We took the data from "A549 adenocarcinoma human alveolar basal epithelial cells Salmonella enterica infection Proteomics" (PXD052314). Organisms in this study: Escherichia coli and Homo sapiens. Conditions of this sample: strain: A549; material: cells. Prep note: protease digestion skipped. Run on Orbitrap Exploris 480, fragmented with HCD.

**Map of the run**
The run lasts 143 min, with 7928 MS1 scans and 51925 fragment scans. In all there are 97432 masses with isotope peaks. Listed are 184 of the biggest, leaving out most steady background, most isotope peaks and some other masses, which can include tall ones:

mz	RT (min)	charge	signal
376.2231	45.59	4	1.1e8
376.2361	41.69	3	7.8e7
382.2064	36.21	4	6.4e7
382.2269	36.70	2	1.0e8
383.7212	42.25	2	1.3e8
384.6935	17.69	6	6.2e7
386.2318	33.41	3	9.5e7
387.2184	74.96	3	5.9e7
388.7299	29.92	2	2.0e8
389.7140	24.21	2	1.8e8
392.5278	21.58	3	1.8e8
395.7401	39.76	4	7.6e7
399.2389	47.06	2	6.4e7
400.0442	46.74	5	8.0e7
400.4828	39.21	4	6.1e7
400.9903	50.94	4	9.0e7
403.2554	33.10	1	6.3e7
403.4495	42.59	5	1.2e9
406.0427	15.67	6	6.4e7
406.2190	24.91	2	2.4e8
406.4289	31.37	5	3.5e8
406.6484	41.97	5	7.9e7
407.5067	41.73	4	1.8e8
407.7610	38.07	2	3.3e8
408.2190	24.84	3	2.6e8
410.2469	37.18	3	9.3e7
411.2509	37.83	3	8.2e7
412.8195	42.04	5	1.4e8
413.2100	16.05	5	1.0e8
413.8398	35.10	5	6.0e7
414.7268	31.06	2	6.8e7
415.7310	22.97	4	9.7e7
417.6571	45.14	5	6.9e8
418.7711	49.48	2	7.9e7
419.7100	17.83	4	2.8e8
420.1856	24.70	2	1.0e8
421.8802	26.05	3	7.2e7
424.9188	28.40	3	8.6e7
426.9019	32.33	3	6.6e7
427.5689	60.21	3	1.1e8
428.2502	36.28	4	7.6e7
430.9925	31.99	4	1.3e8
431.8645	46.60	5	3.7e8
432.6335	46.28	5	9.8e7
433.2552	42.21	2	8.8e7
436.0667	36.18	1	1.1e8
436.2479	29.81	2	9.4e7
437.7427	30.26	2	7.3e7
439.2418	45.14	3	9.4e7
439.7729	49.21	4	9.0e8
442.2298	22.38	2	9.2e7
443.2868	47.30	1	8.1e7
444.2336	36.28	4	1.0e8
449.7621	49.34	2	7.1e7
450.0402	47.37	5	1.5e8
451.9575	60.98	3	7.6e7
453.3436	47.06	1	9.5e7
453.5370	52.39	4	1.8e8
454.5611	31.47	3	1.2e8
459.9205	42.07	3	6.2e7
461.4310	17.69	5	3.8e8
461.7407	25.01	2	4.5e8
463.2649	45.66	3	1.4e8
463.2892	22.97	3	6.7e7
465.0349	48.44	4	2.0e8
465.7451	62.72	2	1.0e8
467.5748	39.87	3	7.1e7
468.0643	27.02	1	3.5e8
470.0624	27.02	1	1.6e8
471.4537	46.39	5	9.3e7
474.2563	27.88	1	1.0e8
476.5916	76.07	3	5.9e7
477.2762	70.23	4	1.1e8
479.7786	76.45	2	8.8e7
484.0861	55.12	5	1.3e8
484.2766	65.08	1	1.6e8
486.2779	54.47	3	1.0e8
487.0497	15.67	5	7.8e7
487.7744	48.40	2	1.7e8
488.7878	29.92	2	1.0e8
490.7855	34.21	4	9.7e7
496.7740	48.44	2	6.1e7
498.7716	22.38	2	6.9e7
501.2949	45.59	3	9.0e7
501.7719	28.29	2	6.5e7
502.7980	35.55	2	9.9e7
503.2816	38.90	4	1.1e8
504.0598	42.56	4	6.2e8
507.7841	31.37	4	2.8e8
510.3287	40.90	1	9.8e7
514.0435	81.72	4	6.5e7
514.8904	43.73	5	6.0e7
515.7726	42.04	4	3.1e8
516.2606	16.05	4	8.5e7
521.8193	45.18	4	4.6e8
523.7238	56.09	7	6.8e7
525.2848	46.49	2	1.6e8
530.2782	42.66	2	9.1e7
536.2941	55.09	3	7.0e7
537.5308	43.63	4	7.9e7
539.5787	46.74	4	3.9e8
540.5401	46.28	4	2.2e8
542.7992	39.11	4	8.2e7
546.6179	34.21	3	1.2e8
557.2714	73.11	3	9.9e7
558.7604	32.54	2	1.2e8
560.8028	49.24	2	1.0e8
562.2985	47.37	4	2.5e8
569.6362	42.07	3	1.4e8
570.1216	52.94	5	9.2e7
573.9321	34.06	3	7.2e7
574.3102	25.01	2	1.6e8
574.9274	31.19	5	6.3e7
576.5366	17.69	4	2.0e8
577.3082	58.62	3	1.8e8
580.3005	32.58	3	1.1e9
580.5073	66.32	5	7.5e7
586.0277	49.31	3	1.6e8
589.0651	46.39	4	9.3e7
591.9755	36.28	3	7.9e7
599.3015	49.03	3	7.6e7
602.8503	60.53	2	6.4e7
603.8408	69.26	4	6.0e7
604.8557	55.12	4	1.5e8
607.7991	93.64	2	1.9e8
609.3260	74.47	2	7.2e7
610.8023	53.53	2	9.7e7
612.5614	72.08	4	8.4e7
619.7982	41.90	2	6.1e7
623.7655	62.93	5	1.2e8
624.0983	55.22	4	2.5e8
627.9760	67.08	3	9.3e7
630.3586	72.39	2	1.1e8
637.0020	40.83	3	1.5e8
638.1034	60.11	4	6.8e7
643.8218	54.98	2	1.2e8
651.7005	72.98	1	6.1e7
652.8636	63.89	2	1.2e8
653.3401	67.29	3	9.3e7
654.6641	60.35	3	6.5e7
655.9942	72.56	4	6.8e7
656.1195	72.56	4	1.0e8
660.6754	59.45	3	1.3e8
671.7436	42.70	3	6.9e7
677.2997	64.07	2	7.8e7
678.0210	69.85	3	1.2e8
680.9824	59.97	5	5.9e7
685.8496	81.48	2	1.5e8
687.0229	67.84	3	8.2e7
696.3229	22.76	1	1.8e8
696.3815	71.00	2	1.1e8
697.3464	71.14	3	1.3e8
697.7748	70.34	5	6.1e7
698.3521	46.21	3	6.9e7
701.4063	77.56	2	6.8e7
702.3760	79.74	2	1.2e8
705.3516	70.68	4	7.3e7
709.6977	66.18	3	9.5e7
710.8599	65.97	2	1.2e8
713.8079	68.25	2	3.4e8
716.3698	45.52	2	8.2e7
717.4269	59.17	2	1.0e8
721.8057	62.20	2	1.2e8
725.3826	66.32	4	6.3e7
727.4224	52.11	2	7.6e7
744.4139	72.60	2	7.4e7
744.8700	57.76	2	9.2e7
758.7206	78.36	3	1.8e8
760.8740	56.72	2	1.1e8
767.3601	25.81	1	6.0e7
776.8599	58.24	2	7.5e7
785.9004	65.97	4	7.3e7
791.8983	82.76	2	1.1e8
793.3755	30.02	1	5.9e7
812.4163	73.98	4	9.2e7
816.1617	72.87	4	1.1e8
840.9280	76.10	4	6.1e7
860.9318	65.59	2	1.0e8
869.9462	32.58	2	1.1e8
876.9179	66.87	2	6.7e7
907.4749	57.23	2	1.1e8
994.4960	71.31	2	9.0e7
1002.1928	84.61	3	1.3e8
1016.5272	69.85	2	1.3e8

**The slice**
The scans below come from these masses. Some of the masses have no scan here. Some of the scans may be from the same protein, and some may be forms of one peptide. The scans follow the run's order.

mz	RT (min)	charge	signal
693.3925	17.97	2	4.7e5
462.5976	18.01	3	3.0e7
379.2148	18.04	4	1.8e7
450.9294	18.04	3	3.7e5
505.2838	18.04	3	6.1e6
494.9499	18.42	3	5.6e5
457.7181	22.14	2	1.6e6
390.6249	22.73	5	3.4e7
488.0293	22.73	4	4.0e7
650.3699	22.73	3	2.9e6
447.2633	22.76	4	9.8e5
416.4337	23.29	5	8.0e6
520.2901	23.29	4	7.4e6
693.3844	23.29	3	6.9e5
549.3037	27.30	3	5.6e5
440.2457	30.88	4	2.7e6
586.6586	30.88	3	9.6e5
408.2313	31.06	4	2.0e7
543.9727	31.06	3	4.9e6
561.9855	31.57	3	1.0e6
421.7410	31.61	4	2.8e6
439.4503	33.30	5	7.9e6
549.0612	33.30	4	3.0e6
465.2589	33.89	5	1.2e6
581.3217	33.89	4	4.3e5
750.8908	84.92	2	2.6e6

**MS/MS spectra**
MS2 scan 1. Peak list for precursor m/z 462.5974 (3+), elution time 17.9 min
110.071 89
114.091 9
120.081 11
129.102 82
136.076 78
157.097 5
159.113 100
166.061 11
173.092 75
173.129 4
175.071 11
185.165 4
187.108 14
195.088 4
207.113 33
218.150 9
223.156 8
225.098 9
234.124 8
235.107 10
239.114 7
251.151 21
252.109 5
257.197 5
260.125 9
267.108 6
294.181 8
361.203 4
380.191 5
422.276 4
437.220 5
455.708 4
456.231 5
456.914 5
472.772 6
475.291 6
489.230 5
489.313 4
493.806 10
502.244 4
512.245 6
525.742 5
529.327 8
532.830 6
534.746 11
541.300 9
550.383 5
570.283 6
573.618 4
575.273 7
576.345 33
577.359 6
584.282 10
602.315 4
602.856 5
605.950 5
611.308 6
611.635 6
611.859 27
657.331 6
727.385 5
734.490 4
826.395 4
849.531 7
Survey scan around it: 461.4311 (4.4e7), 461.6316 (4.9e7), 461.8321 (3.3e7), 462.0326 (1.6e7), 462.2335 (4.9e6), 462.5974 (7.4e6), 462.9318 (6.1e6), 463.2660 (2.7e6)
Assigned peaks:
mz,ion
120.081,F immonium
136.076,Y immonium
207.113,a2
235.107,b2
294.181,y2
422.276,y3
456.914,precursor-NH3^3
489.313,y8^2
532.830,y9^2
576.345,y10^2
602.856,y11-H2O^2
611.859,y11^2
734.490,y6
849.531,y7
ID: YASSKDAIKKKF
Confidence: 99%
Alternatives: none close
From: Destrin (DSTN, P60981) (or a close relative)

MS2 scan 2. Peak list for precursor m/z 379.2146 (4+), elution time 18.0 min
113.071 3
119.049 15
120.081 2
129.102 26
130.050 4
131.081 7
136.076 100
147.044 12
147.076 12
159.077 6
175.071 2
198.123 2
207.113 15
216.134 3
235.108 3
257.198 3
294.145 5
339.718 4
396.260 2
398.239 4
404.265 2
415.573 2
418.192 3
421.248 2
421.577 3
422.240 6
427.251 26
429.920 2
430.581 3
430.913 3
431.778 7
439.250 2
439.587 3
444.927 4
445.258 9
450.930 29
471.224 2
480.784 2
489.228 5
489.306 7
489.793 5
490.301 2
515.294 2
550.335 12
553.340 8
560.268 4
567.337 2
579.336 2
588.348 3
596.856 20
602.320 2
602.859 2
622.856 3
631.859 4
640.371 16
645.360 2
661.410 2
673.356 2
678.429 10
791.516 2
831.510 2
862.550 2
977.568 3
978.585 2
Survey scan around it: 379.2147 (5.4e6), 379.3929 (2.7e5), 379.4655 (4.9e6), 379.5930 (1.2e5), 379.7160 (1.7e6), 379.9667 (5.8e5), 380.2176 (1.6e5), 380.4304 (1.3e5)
Against scan 1, this peptide measures about 128.06 Da heavier. The peaks in common include scan 1's b2. Moved by the same mass, divided by the ion's charge: scan 1's y2 to 422.240 (y3 here), y3 to 550.335 (y4 here), y6 to 862.550 (y7 here), y7 to 977.568 (y8 here), y8^2 to 553.340 (y9^2 here).
Assigned peaks:
mz,ion
120.081,F immonium
130.050,y1-NH3
131.081,internal-AS-CO
136.076,Y immonium
147.076,y1
159.077,internal-AS
175.071,internal-SS
198.123,internal-SK-H2O
207.113,a2
216.134,internal-SK
235.108,b2
257.198,internal-KK
294.145,y2
339.718,y5^2
396.260,y6^2
398.239,y10^3
404.265,internal-KKF
418.192,internal-SSKD
422.240,y3
427.251,y11^3
431.778,y7^2
450.930,y12^3
480.784,y8-NH3^2
550.335,y4
553.340,y9^2
588.348,y10-NH3^2
596.856,y10^2
631.859,y11-NH3^2
640.371,y11^2
678.429,y5
791.516,y6
862.550,y7
977.568,y8
ID: YASSKDAIKKKFQ
Confidence: 99%
Alternatives: none close
From: Destrin (DSTN, P60981)

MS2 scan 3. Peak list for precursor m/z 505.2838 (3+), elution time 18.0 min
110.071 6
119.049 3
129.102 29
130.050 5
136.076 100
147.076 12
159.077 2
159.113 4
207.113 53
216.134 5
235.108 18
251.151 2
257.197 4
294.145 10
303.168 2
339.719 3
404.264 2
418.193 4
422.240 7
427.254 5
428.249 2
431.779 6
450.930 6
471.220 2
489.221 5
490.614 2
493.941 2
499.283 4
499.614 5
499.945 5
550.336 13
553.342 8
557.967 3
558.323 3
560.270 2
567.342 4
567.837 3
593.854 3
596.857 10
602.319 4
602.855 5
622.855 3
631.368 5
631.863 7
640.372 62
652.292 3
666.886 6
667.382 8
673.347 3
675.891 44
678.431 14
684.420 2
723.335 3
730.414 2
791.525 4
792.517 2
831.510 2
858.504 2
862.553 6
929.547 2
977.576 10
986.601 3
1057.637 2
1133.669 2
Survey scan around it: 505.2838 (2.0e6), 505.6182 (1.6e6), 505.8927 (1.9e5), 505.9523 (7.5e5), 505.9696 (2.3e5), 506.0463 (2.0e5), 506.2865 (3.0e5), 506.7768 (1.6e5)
Same neutral mass as scan 2, at another charge and at about the same time. Shared peaks include that scan's y7, y7^2, y8, y9^2, y10^2, y11^2, y11^3 and y12^3.
Assigned peaks:
mz,ion
130.050,y1-NH3
136.076,Y immonium
147.076,y1
159.077,internal-AS
207.113,a2
216.134,internal-SK
235.108,b2
257.197,internal-KK
294.145,y2
303.168,internal-SSK
339.719,y5^2
404.264,internal-KKF
418.193,internal-SSKD
422.240,y3
427.254,y11^3
428.249,internal-KDAI
431.779,y7^2
450.930,y12^3
499.283,precursor-H2O^3
499.614,precursor-H2O^3+i
499.945,precursor-H2O^3+2i
550.336,y4
553.342,y9^2
596.857,y10^2
631.368,y11-H2O^2
631.863,y11-NH3^2
640.372,y11^2
652.292,b6
666.886,y12-H2O^2
667.382,y12-NH3^2
675.891,y12^2
678.431,y5
723.335,b7
862.553,y7
977.576,y8
ID: YASSKDAIKKKFQ
Confidence: 99%
Alternatives: none close
From: Destrin (DSTN, P60981)

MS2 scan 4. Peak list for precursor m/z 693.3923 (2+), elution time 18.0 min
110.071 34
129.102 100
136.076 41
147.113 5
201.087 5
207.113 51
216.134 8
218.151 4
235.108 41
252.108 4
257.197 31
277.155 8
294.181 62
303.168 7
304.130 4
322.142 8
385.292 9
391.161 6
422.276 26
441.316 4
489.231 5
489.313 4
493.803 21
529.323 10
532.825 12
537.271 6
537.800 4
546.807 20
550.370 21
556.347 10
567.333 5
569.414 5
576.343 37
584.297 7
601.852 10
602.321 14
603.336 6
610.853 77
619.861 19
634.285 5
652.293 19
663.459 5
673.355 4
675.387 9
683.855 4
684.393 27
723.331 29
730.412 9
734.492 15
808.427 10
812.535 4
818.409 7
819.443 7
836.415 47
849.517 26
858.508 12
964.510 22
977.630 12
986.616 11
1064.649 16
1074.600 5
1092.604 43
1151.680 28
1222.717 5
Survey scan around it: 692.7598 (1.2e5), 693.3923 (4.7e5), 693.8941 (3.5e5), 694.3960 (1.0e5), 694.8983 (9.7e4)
Same neutral mass as scan 1, in a different charge state and at about the same time. Shared peaks include that scan's b2, y2, y3, y6, y7, y8^2, y9^2 and y10^2.
Assigned peaks:
mz,ion
136.076,Y immonium
207.113,a2
216.134,internal-SK
235.108,b2
257.197,internal-KK
277.155,y2-NH3
294.181,y2
303.168,internal-SSK
304.130,b3-H2O
322.142,b3
385.292,internal-KKK
391.161,b4-H2O
422.276,y3
441.316,internal-AIKK
489.313,y8^2
532.825,y9^2
537.271,b5
537.800,b10-H2O^2
546.807,b10^2
550.370,y4
567.333,y10-H2O^2
576.343,y10^2
601.852,b11-H2O^2
610.853,b11^2
634.285,b6-H2O
652.293,b6
663.459,y5
684.393,precursor-H2O^2
723.331,b7
734.492,y6
818.409,b8-H2O
836.415,b8
849.517,y7
964.510,b9
1064.649,y9
1074.600,b10-H2O
1092.604,b10
1151.680,y10
1222.717,y11
ID: YASSKDAIKKKF
Confidence: 99%
Alternatives: none close
From: Destrin (DSTN, P60981) (or a close relative)

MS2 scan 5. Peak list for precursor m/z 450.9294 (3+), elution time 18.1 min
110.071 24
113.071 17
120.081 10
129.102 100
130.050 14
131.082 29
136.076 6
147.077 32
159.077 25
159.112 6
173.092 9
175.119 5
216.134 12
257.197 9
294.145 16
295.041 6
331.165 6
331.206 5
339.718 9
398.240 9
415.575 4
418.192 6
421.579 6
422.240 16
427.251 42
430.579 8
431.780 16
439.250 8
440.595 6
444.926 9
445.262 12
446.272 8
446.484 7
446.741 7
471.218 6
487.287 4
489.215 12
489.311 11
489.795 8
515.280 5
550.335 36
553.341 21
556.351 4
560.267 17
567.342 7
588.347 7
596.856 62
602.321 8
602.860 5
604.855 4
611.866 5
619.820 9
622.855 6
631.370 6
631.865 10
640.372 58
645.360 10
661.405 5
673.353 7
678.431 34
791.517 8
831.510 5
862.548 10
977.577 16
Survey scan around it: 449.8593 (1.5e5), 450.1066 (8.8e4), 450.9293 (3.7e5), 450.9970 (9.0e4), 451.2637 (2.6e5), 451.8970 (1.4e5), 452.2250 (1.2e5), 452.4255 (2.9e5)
Against scan 2, the neutral mass is about 163.06 Da lighter. Recurring here: that scan's y7, y7^2, y8, y9^2, y10^2, y10^3, y11^2 and y11^3.
Assigned peaks:
mz,ion
120.081,F immonium
130.050,y1-NH3
131.082,a2
147.077,y1
159.077,b2
216.134,internal-SK
257.197,internal-KK
294.145,y2
331.206,y5-NH3^2
339.718,y5^2
398.240,y10^3
418.192,internal-SSKD
422.240,y3
427.251,y11^3
431.780,y7^2
444.926,precursor-H2O^3
445.262,precursor-H2O^3+i
471.218,b5-H2O
550.335,y4
553.341,y9^2
560.267,b6
588.347,y10-NH3^2
596.856,y10^2
602.860,b11^2
631.370,y11-H2O^2
631.865,y11-NH3^2
640.372,y11^2
645.360,a7
661.405,y5-NH3
673.353,b7
678.431,y5
791.517,y6
862.548,y7
977.577,y8
ID: ASSKDAIKKKFQ
Confidence: 99%
Alternatives: none close
From: Destrin (DSTN, P60981)

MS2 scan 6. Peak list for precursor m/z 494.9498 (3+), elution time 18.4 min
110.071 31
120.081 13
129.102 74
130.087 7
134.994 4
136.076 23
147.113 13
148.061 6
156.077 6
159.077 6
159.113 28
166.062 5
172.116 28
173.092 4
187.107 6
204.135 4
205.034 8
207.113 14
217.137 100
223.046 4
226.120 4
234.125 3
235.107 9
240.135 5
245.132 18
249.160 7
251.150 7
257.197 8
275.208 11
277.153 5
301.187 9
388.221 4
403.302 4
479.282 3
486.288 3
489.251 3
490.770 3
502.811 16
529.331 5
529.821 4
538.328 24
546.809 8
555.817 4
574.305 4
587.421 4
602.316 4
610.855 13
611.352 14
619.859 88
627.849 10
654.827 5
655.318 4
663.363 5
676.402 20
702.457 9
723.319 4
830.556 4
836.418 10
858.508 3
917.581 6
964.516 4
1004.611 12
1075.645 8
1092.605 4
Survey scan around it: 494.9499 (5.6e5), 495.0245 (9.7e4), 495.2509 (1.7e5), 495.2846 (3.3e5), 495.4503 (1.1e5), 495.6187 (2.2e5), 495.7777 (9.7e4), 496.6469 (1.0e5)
Assigned peaks:
mz,ion
129.102,y1-H2O
130.087,y1-NH3
136.076,Y immonium
147.113,y1
159.077,internal-AS
207.113,internal-YA-CO
217.137,a2
235.107,internal-YA
245.132,b2
249.160,internal-IY-CO
257.197,y2-H2O
275.208,y2
277.153,internal-IY
403.302,y3
502.811,y9^2
529.821,y10-NH3^2
538.328,y10^2
587.421,y5
610.855,y11-H2O^2
611.352,y11-NH3^2
619.859,y11^2
676.402,y12^2
702.457,y6
917.581,y8
1004.611,y9
1075.645,y10
ID: MIYASSKDAIKKK
Confidence: 99%
Alternatives: none close
From: Destrin (DSTN, P60981) (or a close relative)

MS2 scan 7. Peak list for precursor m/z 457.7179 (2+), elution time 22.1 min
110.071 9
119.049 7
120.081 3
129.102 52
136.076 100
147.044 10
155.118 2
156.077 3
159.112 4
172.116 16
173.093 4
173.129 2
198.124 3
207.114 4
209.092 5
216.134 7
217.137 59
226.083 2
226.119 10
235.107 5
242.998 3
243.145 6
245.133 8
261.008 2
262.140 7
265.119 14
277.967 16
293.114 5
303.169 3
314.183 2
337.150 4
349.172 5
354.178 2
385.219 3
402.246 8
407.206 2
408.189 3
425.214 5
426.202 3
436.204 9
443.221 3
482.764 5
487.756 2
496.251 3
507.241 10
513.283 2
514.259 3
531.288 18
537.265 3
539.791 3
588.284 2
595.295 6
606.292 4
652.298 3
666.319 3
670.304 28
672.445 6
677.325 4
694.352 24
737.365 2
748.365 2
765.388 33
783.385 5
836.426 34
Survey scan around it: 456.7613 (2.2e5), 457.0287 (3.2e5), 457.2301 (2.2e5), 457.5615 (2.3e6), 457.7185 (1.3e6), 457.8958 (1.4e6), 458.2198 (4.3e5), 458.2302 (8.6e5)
Compared with scan 6, the neutral mass is about 568.41 Da lighter. The peaks in common include that scan's b2. Moved by the same mass: that scan's y8 to 349.172 (y3 here), y9 to 436.204 (y4 here), y10 to 507.241 (y5 here).
Assigned peaks:
mz,ion
136.076,Y immonium
198.124,internal-SK-H2O
207.114,internal-YA-CO
216.134,internal-SK
217.137,a2
235.107,internal-YA
245.133,b2
262.140,y2
303.169,internal-SSK
349.172,y3
436.204,y4
507.241,y5
652.298,y6-H2O
670.304,y6
783.385,y7
ID: MIYASSKD
Confidence: 99%
Alternatives: none close
From: Destrin (DSTN, P60981) (or a close relative)
Looks chimeric with: YENKAAYERQV [z=3] - b2 293.114, y3 402.246, y4 531.288, b5 606.292, b6 677.325, y5 694.352, y6 765.388, y7 836.426

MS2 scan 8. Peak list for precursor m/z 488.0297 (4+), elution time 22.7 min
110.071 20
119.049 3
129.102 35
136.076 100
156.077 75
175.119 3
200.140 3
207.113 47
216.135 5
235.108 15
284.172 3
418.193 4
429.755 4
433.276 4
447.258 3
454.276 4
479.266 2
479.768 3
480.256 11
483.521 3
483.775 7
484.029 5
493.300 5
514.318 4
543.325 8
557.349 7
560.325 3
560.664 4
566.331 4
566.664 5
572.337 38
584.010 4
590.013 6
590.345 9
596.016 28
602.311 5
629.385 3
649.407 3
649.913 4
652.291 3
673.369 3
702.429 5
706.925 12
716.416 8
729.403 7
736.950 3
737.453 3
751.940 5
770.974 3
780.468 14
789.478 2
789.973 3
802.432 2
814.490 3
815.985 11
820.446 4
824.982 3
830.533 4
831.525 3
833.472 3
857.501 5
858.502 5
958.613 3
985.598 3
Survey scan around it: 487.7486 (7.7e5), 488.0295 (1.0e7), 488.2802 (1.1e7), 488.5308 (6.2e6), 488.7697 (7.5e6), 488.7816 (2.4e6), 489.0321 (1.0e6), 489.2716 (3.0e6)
Against scan 3, this peptide measures about 435.26 Da heavier. Shared peaks include that scan's b2 and b6. Shifted by that mass, divided by the ion's charge: scan 3's y2 to 729.403 (y6 here), y3 to 857.501 (y7 here), y4 to 985.598 (y8 here), y5^2 to 557.349 (y9^2 here), y7^2 to 649.407 (y11^2 here).
Assigned peaks:
mz,ion
110.071,H immonium
136.076,Y immonium
156.077,y1
207.113,a2
216.135,internal-SK
235.108,b2
284.172,y2
418.193,internal-SSKD
433.276,y11^3
454.276,y4
483.521,precursor-H2O^4
483.775,precursor-NH3^4
484.029,precursor-NH3^4+i
493.300,y8^2
514.318,y13^3
543.325,y14^3
557.349,y9^2
572.337,y15^3
596.016,y16^3
649.407,y11^2
649.913,y11^2+i
652.291,b6
706.925,y12^2
729.403,y6
770.974,y13^2
814.490,y14^2
833.472,b15^2
857.501,y7
858.502,y7+i
985.598,y8
ID: YASSKDAIKKKFQGIKH
Confidence: 99%
Alternatives: none close
From: Destrin (DSTN, P60981)

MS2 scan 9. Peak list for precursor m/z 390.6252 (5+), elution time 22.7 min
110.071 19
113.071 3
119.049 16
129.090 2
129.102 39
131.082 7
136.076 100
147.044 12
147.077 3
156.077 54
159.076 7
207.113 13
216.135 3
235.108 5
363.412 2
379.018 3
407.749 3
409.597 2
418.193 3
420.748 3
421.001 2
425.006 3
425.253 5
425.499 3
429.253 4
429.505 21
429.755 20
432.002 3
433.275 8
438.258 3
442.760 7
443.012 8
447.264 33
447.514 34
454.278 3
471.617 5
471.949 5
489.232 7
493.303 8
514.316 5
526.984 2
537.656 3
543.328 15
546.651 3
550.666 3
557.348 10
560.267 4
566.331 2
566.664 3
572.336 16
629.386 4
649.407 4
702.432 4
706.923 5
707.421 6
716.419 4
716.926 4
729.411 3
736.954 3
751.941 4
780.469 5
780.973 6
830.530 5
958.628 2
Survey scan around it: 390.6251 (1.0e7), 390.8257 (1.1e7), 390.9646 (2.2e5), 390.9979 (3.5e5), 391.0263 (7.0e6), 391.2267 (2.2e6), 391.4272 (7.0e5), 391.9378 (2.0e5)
Same neutral mass as scan 8, in a different charge state and at about the same time. The peaks in common include scan 8's y8^2, y9^2, y11^2, y11^3, y12^2, y13^3, y14^3 and y15^3.
Assigned peaks:
mz,ion
110.071,H immonium
131.082,internal-AS-CO
136.076,Y immonium
156.077,y1
159.076,internal-AS
207.113,a2
216.135,internal-SK
235.108,b2
409.597,y10^3
418.193,internal-SSKD
429.253,y7^2
433.275,y11^3
454.278,y4
471.617,y12^3
471.949,y12^3+i
493.303,y8^2
514.316,y13^3
543.328,y14^3
557.348,y9^2
572.336,y15^3
649.407,y11^2
706.923,y12^2
707.421,y12^2+i
729.411,y6
ID: YASSKDAIKKKFQGIKH
Confidence: 99%
Alternatives: none close
From: Destrin (DSTN, P60981)

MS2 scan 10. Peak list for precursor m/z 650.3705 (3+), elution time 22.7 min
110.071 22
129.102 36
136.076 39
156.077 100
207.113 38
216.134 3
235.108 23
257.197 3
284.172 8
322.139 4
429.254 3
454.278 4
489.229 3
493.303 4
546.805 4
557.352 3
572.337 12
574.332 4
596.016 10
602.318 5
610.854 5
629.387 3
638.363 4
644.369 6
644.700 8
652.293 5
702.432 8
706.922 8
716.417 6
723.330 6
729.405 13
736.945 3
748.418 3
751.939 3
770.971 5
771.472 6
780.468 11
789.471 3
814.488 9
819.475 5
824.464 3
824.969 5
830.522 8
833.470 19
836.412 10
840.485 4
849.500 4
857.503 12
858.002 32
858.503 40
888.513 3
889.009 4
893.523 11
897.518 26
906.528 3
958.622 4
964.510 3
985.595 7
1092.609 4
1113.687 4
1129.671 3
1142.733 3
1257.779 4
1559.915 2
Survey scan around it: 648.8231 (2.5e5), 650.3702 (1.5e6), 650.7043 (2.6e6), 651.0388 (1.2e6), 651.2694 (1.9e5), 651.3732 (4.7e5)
The same neutral mass as scan 8, in a different charge state and at about the same time. Shared peaks include that scan's y8, y8^2, y9^2, y12^2, y13^2, y14^2, y15^3 and y16^3.
Assigned peaks:
mz,ion
110.071,H immonium
136.076,Y immonium
156.077,y1
207.113,a2
216.134,internal-SK
235.108,b2
257.197,internal-KK
284.172,y2
322.139,b3
429.254,y7^2
454.278,y4
493.303,y8^2
546.805,b10^2
557.352,y9^2
572.337,y15^3
596.016,y16^3
610.854,b11^2
644.369,precursor-H2O^3
644.700,precursor-NH3^3
652.293,b6
706.922,y12^2
723.330,b7
729.405,y6
748.418,b13^2
770.971,y13^2
771.472,y13^2+i
814.488,y14^2
824.464,b15-H2O^2
824.969,b15-H2O^2+i
833.470,b15^2
836.412,b8
857.503,y7
858.002,y15^2
858.503,y15^2+i
888.513,b16-H2O^2
889.009,b16-NH3^2
893.523,y16^2
897.518,b16^2
964.510,b9
985.595,y8
1092.609,b10
1113.687,y9
ID: YASSKDAIKKKFQGIKH
Confidence: 99%
Alternatives: none close
From: Destrin (DSTN, P60981)

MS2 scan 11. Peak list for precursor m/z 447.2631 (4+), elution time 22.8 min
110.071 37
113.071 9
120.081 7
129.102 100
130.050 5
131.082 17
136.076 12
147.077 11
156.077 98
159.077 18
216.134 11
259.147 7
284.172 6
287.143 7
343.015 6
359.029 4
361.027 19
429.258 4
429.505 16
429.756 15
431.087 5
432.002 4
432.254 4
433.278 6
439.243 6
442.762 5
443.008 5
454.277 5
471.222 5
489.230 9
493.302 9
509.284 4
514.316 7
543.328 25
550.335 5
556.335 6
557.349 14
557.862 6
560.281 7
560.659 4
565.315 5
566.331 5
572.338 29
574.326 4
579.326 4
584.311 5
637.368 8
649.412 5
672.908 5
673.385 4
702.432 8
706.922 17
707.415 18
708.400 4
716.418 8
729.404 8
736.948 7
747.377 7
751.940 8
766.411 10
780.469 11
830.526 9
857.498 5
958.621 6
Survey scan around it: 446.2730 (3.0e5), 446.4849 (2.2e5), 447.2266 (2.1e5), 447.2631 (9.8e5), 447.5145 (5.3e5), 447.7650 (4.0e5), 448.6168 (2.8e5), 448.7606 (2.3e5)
Relative to scan 9, this peptide measures about 163.07 Da lighter. Shared peaks include scan 9's y8^2, y9^2, y11^2, y11^3, y12^2, y13^3, y14^3 and y15^3.
Assigned peaks:
mz,ion
110.071,H immonium
120.081,F immonium
131.082,a2
156.077,y1
159.077,b2
216.134,internal-SK
284.172,y2
429.258,y7^2
429.505,y15^4
429.756,y15^4+i
433.278,y11^3
442.762,precursor-H2O^4
443.008,precursor-NH3^4
454.277,y4
471.222,b5-H2O
489.230,b5
493.302,y8^2
514.316,y13^3
543.328,y14^3
557.349,y9^2
565.315,y5-NH3
572.338,y15^3
649.412,y11^2
706.922,y12^2
729.404,y6
751.940,b14^2
857.498,y7
ID: ASSKDAIKKKFQGIKH
Confidence: 99%
Alternatives: none close
From: Destrin (DSTN, P60981)

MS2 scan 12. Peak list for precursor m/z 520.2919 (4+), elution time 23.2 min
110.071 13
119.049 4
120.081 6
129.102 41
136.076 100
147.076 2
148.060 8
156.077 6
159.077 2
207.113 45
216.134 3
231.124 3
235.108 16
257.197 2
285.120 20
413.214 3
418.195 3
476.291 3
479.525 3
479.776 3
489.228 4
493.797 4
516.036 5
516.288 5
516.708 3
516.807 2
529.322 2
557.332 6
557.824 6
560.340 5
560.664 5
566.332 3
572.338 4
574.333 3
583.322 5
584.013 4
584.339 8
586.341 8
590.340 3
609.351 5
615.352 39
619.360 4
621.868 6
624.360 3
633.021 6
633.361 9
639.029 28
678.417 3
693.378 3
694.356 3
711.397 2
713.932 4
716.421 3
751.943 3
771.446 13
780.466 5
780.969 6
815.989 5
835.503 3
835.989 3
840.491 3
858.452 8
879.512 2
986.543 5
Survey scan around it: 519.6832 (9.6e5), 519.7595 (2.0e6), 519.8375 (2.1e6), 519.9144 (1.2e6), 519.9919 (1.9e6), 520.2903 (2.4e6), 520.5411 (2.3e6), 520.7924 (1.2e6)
Relative to scan 8, this peptide measures about 129.05 Da heavier. The peaks in common include scan 8's b2. Shifted by that mass: scan 8's y1 to 285.120 (y2 here), y2 to 413.214 (y3 here), y4 to 583.322 (y5 here), y6 to 858.452 (y7 here), y7 to 986.543 (y8 here).
Assigned peaks:
mz,ion
110.071,H immonium
120.081,F immonium
136.076,Y immonium
148.060,y1
159.077,internal-AS
207.113,y3^2
216.134,internal-SK
235.108,b2
257.197,internal-KK
285.120,y2
413.214,y3
418.195,internal-SSKD
476.291,y12^3
479.525,y17^4
479.776,y17^4+i
516.036,precursor-NH3^4
516.288,precursor-NH3^4+i
557.332,y14^3
557.824,y9^2
583.322,y5
586.341,y15^3
615.352,y16^3
621.868,y10^2
639.029,y17^3
678.417,y11^2
693.378,y6-H2O
694.356,y6-NH3
713.932,y12^2
771.446,y13^2
835.503,y14^2
858.452,y7
986.543,y8
ID: YASSKDAIKKKFQGIKHE
Confidence: 99%
Alternatives: none close
From: Destrin (DSTN, P60981)

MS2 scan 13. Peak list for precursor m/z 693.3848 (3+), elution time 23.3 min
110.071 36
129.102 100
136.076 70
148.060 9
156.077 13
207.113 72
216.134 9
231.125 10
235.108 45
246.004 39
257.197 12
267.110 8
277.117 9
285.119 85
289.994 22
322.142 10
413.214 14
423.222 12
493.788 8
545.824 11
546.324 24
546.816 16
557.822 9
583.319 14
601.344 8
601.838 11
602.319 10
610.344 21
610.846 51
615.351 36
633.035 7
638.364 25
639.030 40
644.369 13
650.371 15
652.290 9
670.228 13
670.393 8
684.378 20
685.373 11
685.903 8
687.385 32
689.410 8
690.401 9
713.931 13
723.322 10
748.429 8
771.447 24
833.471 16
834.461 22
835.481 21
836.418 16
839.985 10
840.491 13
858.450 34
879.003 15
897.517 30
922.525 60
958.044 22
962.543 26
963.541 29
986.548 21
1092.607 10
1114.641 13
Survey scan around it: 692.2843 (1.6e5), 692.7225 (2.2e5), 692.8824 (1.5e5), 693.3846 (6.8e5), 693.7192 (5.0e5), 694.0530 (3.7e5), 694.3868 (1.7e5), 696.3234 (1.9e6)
The same neutral mass as scan 12, in a different charge state and at about the same time. Shared peaks include scan 12's y5, y7, y8, y9^2, y12^2, y13^2, y16^3 and y17^3.
Assigned peaks:
mz,ion
110.071,H immonium
136.076,Y immonium
148.060,y1
207.113,y3^2
216.134,internal-SK
235.108,b2
257.197,internal-KK
267.110,y2-H2O
285.119,y2
322.142,b3
413.214,y3
546.816,b10^2
557.822,y9^2
583.319,y5
601.838,b11-H2O^2
610.846,b11^2
615.351,y16^3
639.030,y17^3
652.290,b6
684.378,b12^2
687.385,precursor-H2O^3
713.931,y12^2
723.322,b7
748.429,b13^2
771.447,y13^2
833.471,b15^2
835.481,y14^2
836.418,b8
858.450,y7
879.003,y15^2
897.517,b16^2
922.525,y16^2
958.044,y17^2
986.548,y8
1092.607,b10
1114.641,y9
ID: YASSKDAIKKKFQGIKHE
Confidence: 99%
Alternatives: none close
From: Destrin (DSTN, P60981)

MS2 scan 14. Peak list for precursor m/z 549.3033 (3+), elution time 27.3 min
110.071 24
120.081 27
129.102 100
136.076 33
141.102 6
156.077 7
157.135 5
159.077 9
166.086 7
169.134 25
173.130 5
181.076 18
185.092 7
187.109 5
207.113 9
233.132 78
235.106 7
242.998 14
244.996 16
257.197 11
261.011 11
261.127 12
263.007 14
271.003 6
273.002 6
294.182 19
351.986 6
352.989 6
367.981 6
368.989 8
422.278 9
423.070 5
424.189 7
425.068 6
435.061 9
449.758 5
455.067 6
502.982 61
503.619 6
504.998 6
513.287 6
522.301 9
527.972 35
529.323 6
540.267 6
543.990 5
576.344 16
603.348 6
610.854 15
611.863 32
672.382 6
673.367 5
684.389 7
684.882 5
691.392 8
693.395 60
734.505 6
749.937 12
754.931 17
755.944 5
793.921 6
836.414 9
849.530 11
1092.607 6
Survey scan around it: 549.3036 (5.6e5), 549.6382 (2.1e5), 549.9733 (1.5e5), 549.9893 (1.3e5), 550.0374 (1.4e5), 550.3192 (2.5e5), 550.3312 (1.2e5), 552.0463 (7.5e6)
Relative to scan 1, the neutral mass is about 260.12 Da heavier. Recurring here: that scan's y2, y3, y10^2 and y11^2.
Assigned peaks:
mz,ion
120.081,F immonium
136.076,Y immonium
166.086,y1
233.132,a2
261.127,b2
294.182,y2
422.278,y3
424.189,b3
527.972,precursor-CH4SO^3
576.344,y10^2
603.348,y11-NH3^2
611.863,y11^2
684.389,y12-H2O^2
684.882,y12-NH3^2
693.395,y12^2
749.937,y13^2
ID: M(+15.99)IYASSKDAIKKKF
Confidence: 99%
Alternatives: none close
From: Destrin (DSTN, P60981) (or a close relative)

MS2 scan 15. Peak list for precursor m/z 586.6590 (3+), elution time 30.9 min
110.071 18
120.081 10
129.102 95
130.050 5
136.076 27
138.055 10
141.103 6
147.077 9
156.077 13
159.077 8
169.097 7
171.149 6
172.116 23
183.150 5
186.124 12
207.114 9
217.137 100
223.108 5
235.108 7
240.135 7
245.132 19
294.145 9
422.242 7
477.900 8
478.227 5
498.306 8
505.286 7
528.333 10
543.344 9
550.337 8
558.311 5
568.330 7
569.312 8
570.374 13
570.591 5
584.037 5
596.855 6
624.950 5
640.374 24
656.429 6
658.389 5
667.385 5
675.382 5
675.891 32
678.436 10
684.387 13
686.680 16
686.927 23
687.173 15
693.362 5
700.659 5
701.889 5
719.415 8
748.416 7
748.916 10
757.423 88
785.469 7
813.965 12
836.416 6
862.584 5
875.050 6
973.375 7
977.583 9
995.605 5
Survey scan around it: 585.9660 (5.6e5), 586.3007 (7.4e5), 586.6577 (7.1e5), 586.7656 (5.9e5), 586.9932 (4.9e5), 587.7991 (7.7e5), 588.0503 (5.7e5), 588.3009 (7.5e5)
Compared with scan 3, the neutral mass is about 244.13 Da heavier. The peaks in common include that scan's y2, y3, y4, y5, y8, y10^2, y11^2 and y12^2.
Assigned peaks:
mz,ion
120.081,F immonium
130.050,y1-NH3
136.076,Y immonium
147.077,y1
159.077,internal-AS
207.114,internal-YA-CO
217.137,a2
235.108,internal-YA
245.132,b2
294.145,y2
422.242,y3
505.286,y13^3
550.337,y4
596.855,y10^2
640.374,y11^2
667.385,y12-NH3^2
675.891,y12^2
678.436,y5
748.416,y13-H2O^2
748.916,y13-NH3^2
757.423,y13^2
813.965,y14^2
977.583,y8
ID: MIYASSKDAIKKKFQ
Confidence: 99%
Alternatives: none close
From: Destrin (DSTN, P60981)

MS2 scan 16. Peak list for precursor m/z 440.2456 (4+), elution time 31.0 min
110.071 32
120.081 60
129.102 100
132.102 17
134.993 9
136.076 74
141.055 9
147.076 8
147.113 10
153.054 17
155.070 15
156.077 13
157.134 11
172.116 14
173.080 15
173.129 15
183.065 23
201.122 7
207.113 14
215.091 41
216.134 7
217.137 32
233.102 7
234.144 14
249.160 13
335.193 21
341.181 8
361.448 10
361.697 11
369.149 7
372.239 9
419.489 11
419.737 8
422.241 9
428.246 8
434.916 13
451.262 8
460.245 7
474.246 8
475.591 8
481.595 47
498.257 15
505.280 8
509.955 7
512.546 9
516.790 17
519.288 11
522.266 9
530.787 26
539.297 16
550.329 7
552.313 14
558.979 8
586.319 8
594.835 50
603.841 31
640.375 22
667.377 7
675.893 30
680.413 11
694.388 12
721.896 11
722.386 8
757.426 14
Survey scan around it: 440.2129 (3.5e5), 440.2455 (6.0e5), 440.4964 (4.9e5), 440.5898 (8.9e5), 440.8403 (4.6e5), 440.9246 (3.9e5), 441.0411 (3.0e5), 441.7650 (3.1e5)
Same neutral mass as scan 15, in a different charge state and at about the same time. The peaks in common include that scan's y1, y3, y4, y11^2, y12^2, y13^2 and y13^3.
Assigned peaks:
mz,ion
120.081,F immonium
136.076,Y immonium
147.076,y1
217.137,a2
422.241,y3
505.280,y13^3
550.329,y4
640.375,y11^2
667.377,y12-NH3^2
675.893,y12^2
757.426,y13^2
ID: MIYASSKDAIKKKFQ
Confidence: 90%
Alternatives: none close
From: Destrin (DSTN, P60981)

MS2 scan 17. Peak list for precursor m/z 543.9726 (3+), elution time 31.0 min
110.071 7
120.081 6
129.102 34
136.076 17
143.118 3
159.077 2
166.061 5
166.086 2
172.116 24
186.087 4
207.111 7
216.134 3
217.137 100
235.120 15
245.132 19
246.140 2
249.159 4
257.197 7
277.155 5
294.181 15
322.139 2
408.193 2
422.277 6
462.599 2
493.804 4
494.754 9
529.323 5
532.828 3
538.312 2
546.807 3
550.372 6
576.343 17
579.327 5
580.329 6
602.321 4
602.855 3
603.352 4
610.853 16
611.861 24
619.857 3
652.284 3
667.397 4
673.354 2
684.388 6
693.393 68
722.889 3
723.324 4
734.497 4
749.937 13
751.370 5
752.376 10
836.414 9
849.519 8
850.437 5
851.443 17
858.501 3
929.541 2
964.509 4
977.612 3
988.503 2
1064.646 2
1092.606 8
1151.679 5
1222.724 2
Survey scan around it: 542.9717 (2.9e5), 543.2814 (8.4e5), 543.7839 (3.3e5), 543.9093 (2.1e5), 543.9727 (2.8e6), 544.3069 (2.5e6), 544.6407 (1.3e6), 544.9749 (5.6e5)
Against scan 14, this peptide measures about 15.99 Da lighter. Recurring here: scan 14's y1, y2, y3, y10^2, y11^2, y12^2 and y13^2. Moved by the same mass: scan 14's b2 to 245.132, b3 to 408.193.
Assigned peaks:
mz,ion
120.081,F immonium
136.076,Y immonium
159.077,internal-AS
166.086,y1
216.134,internal-SK
217.137,a2
245.132,b2
257.197,internal-KK
277.155,y2-NH3
294.181,y2
322.139,internal-YAS
408.193,b3
422.277,y3
462.599,y12^3
532.828,y9^2
550.372,y4
576.343,y10^2
602.855,y11-H2O^2
603.352,y11-NH3^2
611.861,y11^2
684.388,y12-H2O^2
693.393,y12^2
734.497,y6
749.937,y13^2
849.519,y7
977.612,y8
1064.646,y9
1151.679,y10
1222.724,y11
ID: MIYASSKDAIKKKF
Confidence: 99%
Alternatives: none close
From: Destrin (DSTN, P60981) (or a close relative)

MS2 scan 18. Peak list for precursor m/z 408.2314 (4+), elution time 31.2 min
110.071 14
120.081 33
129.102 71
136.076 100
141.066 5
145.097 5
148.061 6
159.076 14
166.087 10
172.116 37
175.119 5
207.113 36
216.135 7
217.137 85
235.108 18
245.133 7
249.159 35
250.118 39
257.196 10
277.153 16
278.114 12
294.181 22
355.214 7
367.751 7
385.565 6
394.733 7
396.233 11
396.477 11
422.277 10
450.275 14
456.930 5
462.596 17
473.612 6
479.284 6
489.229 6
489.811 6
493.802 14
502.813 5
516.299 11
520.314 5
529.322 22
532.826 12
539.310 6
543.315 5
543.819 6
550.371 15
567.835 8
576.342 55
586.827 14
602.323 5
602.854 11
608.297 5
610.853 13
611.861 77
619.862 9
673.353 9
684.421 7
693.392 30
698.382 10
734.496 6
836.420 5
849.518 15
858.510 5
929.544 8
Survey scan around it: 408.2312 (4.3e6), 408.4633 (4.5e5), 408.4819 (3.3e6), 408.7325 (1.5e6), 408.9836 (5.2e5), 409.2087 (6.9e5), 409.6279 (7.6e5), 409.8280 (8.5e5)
Same neutral mass as scan 17, at another charge and at about the same time. Shared peaks include scan 17's y4, y6, y7, y9^2, y10^2, y11^2, y12^2 and y12^3.
Assigned peaks:
mz,ion
120.081,F immonium
136.076,Y immonium
141.066,internal-AS-H2O
159.076,internal-AS
166.087,y1
207.113,internal-YA-CO
216.135,internal-SK
217.137,a2
235.108,internal-YA
245.133,b2
257.196,internal-KK
277.153,y2-NH3
294.181,y2
367.751,y6^2
422.277,y3
462.596,y12^3
532.826,y9^2
550.371,y4
567.835,y10-NH3^2
576.342,y10^2
602.854,y11-H2O^2
611.861,y11^2
693.392,y12^2
734.496,y6
849.518,y7
ID: MIYASSKDAIKKKF
Confidence: 99%
Alternatives: none close
From: Destrin (DSTN, P60981) (or a close relative)

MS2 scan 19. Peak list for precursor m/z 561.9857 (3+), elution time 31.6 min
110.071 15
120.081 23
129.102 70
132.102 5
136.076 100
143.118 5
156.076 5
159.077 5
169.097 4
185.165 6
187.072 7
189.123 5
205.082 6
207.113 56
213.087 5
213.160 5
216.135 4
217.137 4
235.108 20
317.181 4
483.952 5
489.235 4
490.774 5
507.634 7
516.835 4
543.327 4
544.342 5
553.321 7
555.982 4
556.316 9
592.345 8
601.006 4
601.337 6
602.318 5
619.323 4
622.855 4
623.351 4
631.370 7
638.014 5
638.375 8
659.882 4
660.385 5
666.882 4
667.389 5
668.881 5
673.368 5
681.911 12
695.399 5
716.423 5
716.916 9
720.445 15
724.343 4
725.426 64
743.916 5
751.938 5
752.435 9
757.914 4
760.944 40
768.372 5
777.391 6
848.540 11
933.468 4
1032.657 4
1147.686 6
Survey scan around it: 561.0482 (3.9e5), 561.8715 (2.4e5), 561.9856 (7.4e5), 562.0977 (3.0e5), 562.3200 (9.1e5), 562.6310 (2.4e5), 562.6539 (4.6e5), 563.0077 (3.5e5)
Compared with scan 3, the neutral mass is about 170.11 Da heavier. Recurring here: that scan's b2. Moved by the same mass: that scan's y1 to 317.181 (y3 here), y3 to 592.345 (y5 here), y4 to 720.445 (y6 here), y5 to 848.540 (y7 here), y7 to 1032.657 (y9 here).
Assigned peaks:
mz,ion
120.081,F immonium
132.102,y1
136.076,Y immonium
159.077,internal-AS
187.072,internal-DA
189.123,y2
207.113,a2
216.135,internal-SK
235.108,b2
317.181,y3
483.952,y13^3
507.634,y14^3
516.835,y9^2
555.982,precursor-H2O^3
556.316,precursor-NH3^3
592.345,y5
681.911,y12^2
716.423,y13-H2O^2
716.916,y13-NH3^2
720.445,y6
725.426,y13^2
751.938,y14-H2O^2
752.435,y14-NH3^2
760.944,y14^2
848.540,y7
1032.657,y9
1147.686,y10
ID: YASSKDAIKKKFQGI
Confidence: 99%
Alternatives: none close
From: Destrin (DSTN, P60981)

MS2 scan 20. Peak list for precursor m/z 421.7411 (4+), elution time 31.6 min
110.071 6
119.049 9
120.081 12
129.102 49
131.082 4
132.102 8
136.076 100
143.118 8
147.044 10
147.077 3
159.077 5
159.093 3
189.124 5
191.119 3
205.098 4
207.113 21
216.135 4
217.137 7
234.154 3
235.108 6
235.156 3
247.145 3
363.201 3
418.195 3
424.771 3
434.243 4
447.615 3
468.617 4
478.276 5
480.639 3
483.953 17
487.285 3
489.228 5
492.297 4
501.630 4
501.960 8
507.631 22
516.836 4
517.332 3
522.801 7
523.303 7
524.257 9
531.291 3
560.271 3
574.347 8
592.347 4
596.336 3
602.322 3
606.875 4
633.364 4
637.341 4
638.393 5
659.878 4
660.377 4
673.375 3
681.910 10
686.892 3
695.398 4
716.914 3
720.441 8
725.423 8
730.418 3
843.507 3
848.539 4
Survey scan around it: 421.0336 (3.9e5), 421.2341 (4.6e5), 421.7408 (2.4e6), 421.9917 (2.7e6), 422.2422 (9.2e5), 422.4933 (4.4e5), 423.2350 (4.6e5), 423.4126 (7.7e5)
Same neutral mass as scan 19, at another charge and at about the same time. Shared peaks include scan 19's y5, y6, y7, y9^2, y12^2, y13^2, y13^3 and y14^3.
Assigned peaks:
mz,ion
120.081,F immonium
131.082,internal-AS-CO
132.102,y1
136.076,Y immonium
159.077,internal-AS
189.124,y2
207.113,a2
216.135,internal-SK
235.108,b2
418.195,internal-SSKD
424.771,y7^2
483.953,y13^3
507.631,y14^3
516.836,y9^2
574.347,y10^2
592.347,y5
638.393,y11^2
681.910,y12^2
716.914,y13-NH3^2
720.441,y6
725.423,y13^2
848.539,y7
ID: YASSKDAIKKKFQGI
Confidence: 99%
Alternatives: none close
From: Destrin (DSTN, P60981)

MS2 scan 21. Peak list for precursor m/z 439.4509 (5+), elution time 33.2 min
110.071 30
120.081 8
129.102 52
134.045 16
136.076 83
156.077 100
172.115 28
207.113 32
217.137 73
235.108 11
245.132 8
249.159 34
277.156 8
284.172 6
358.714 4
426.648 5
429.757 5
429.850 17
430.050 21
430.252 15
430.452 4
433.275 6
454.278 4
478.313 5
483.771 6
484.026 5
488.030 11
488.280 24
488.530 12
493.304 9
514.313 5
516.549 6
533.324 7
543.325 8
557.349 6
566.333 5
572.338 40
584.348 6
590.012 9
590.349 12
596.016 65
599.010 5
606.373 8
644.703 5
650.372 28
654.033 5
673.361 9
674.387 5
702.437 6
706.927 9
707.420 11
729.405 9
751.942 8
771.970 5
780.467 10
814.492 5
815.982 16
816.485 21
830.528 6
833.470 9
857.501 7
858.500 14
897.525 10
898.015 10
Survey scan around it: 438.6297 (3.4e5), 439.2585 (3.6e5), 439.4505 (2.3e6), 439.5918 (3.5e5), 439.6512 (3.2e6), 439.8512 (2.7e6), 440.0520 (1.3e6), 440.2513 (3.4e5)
Relative to scan 8, the neutral mass is about 244.13 Da heavier. Shared peaks include that scan's y9^2, y11^3, y12^2, y13^3, y14^2, y14^3, y15^3 and y16^3.
Assigned peaks:
mz,ion
110.071,H immonium
120.081,F immonium
136.076,Y immonium
156.077,y1
207.113,internal-YA-CO
217.137,a2
235.108,internal-YA
245.132,b2
249.159,internal-IY-CO
277.156,internal-IY
284.172,y2
433.275,y11^3
454.278,y4
493.304,y8^2
514.313,y13^3
543.325,y14^3
557.349,y9^2
572.338,y15^3
596.016,y16^3
650.372,y17^3
706.927,y12^2
729.405,y6
814.492,y14^2
857.501,y7
ID: MIYASSKDAIKKKFQGIKH
Confidence: 99%
Alternatives: none close
From: Destrin (DSTN, P60981)

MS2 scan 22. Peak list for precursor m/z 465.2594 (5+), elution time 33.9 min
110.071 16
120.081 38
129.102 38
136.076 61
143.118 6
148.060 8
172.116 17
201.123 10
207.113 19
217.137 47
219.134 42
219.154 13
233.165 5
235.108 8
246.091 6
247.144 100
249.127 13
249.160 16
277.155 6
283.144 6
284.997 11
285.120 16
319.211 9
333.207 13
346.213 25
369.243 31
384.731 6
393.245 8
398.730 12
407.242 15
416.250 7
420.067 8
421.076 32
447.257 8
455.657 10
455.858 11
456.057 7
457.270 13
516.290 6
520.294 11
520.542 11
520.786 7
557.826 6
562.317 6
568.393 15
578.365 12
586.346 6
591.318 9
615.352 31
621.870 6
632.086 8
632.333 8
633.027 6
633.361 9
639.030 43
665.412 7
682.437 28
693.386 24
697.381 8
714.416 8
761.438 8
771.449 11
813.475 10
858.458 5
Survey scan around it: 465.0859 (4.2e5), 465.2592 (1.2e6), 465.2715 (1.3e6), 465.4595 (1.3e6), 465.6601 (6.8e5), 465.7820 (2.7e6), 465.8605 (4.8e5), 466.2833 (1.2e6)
Relative to scan 21, the neutral mass is about 129.04 Da heavier. Shifted by that mass, divided by the ion's charge: scan 21's y1 to 285.120 (y2 here), y6 to 858.458 (y7 here), y8^2 to 557.826 (y9^2 here), y9^2 to 621.870 (y10^2 here), y12^2 to 771.449 (y13^2 here).
Assigned peaks:
mz,ion
110.071,H immonium
120.081,F immonium
136.076,Y immonium
148.060,y1
207.113,y3^2
217.137,a2
285.120,y2
557.826,y9^2
586.346,y15^3
615.352,y16^3
621.870,y10^2
639.030,y17^3
693.386,y18^3
771.449,y13^2
858.458,y7
ID: MIYASSKDAIKKKFQGIKHE
Confidence: 99%
Alternatives: none close
From: Destrin (DSTN, P60981)

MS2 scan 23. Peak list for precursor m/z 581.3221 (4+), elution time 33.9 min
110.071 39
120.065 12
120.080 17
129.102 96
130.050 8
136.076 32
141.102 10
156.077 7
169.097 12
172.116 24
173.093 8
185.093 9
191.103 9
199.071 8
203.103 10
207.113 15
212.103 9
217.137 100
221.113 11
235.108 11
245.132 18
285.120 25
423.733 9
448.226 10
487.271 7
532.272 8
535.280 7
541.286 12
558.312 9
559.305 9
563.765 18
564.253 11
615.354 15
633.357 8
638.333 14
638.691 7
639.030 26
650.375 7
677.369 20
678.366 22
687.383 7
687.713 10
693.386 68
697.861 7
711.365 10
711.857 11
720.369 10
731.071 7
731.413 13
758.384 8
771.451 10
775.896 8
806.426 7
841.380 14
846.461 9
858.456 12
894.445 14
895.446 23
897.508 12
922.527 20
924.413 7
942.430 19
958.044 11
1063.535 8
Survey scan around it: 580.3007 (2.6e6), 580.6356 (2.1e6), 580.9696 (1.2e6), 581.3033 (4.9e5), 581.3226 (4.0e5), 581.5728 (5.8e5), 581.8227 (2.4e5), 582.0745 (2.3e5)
The same neutral mass as scan 22, in a different charge state and at about the same time. Shared peaks include that scan's y2, y3^2, y7, y13^2, y16^3, y17^3 and y18^3.
Assigned peaks:
mz,ion
110.071,H immonium
120.080,F immonium
130.050,y1-H2O
136.076,Y immonium
207.113,y3^2
217.137,a2
235.108,internal-YA
245.132,b2
285.120,y2
615.354,y16^3
639.030,y17^3
693.386,y18^3
711.365,y6
731.071,y19^3
771.451,y13^2
858.456,y7
922.527,y16^2
958.044,y17^2
ID: MIYASSKDAIKKKFQGIKHE
Confidence: 90%
Alternatives: none close
From: Destrin (DSTN, P60981)

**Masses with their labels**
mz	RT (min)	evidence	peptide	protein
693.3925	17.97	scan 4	YASSKDAIKKKF	DSTN (or a close relative)
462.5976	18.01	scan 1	YASSKDAIKKKF	DSTN (or a close relative)
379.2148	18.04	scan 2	YASSKDAIKKKFQ	DSTN
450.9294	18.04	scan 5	ASSKDAIKKKFQ	DSTN
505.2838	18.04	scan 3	YASSKDAIKKKFQ	DSTN
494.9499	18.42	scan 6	MIYASSKDAIKKK	DSTN (or a close relative)
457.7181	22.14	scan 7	MIYASSKD	DSTN (or a close relative)
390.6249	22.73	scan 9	YASSKDAIKKKFQGIKH	DSTN
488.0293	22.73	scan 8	YASSKDAIKKKFQGIKH	DSTN
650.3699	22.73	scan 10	YASSKDAIKKKFQGIKH	DSTN
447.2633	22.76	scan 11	ASSKDAIKKKFQGIKH	DSTN
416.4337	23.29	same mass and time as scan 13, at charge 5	YASSKDAIKKKFQGIKHE	DSTN
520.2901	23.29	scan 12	YASSKDAIKKKFQGIKHE	DSTN
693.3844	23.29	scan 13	YASSKDAIKKKFQGIKHE	DSTN
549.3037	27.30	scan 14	M(+15.99)IYASSKDAIKKKF	DSTN (or a close relative)
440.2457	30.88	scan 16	MIYASSKDAIKKKFQ	DSTN
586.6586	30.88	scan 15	MIYASSKDAIKKKFQ	DSTN
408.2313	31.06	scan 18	MIYASSKDAIKKKF	DSTN (or a close relative)
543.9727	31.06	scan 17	MIYASSKDAIKKKF	DSTN (or a close relative)
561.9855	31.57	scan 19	YASSKDAIKKKFQGI	DSTN
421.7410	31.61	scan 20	YASSKDAIKKKFQGI	DSTN
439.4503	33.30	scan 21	MIYASSKDAIKKKFQGIKH	DSTN
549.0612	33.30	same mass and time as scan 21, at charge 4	MIYASSKDAIKKKFQGIKH	DSTN
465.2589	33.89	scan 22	MIYASSKDAIKKKFQGIKHE	DSTN
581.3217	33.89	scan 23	MIYASSKDAIKKKFQGIKHE	DSTN
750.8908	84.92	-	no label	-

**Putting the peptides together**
- Scans 1, 2, 3, 4, 5, 6, 7, 8, 9, 10, 11, 12, 13, 14, 15, 16, 17, 18, 19, 20, 21, 22 and 23: 13 peptides of Destrin (DSTN, P60981). These scans cover residues 115-134 of its 165 residues. 4 of the peptides could also come from a close relative.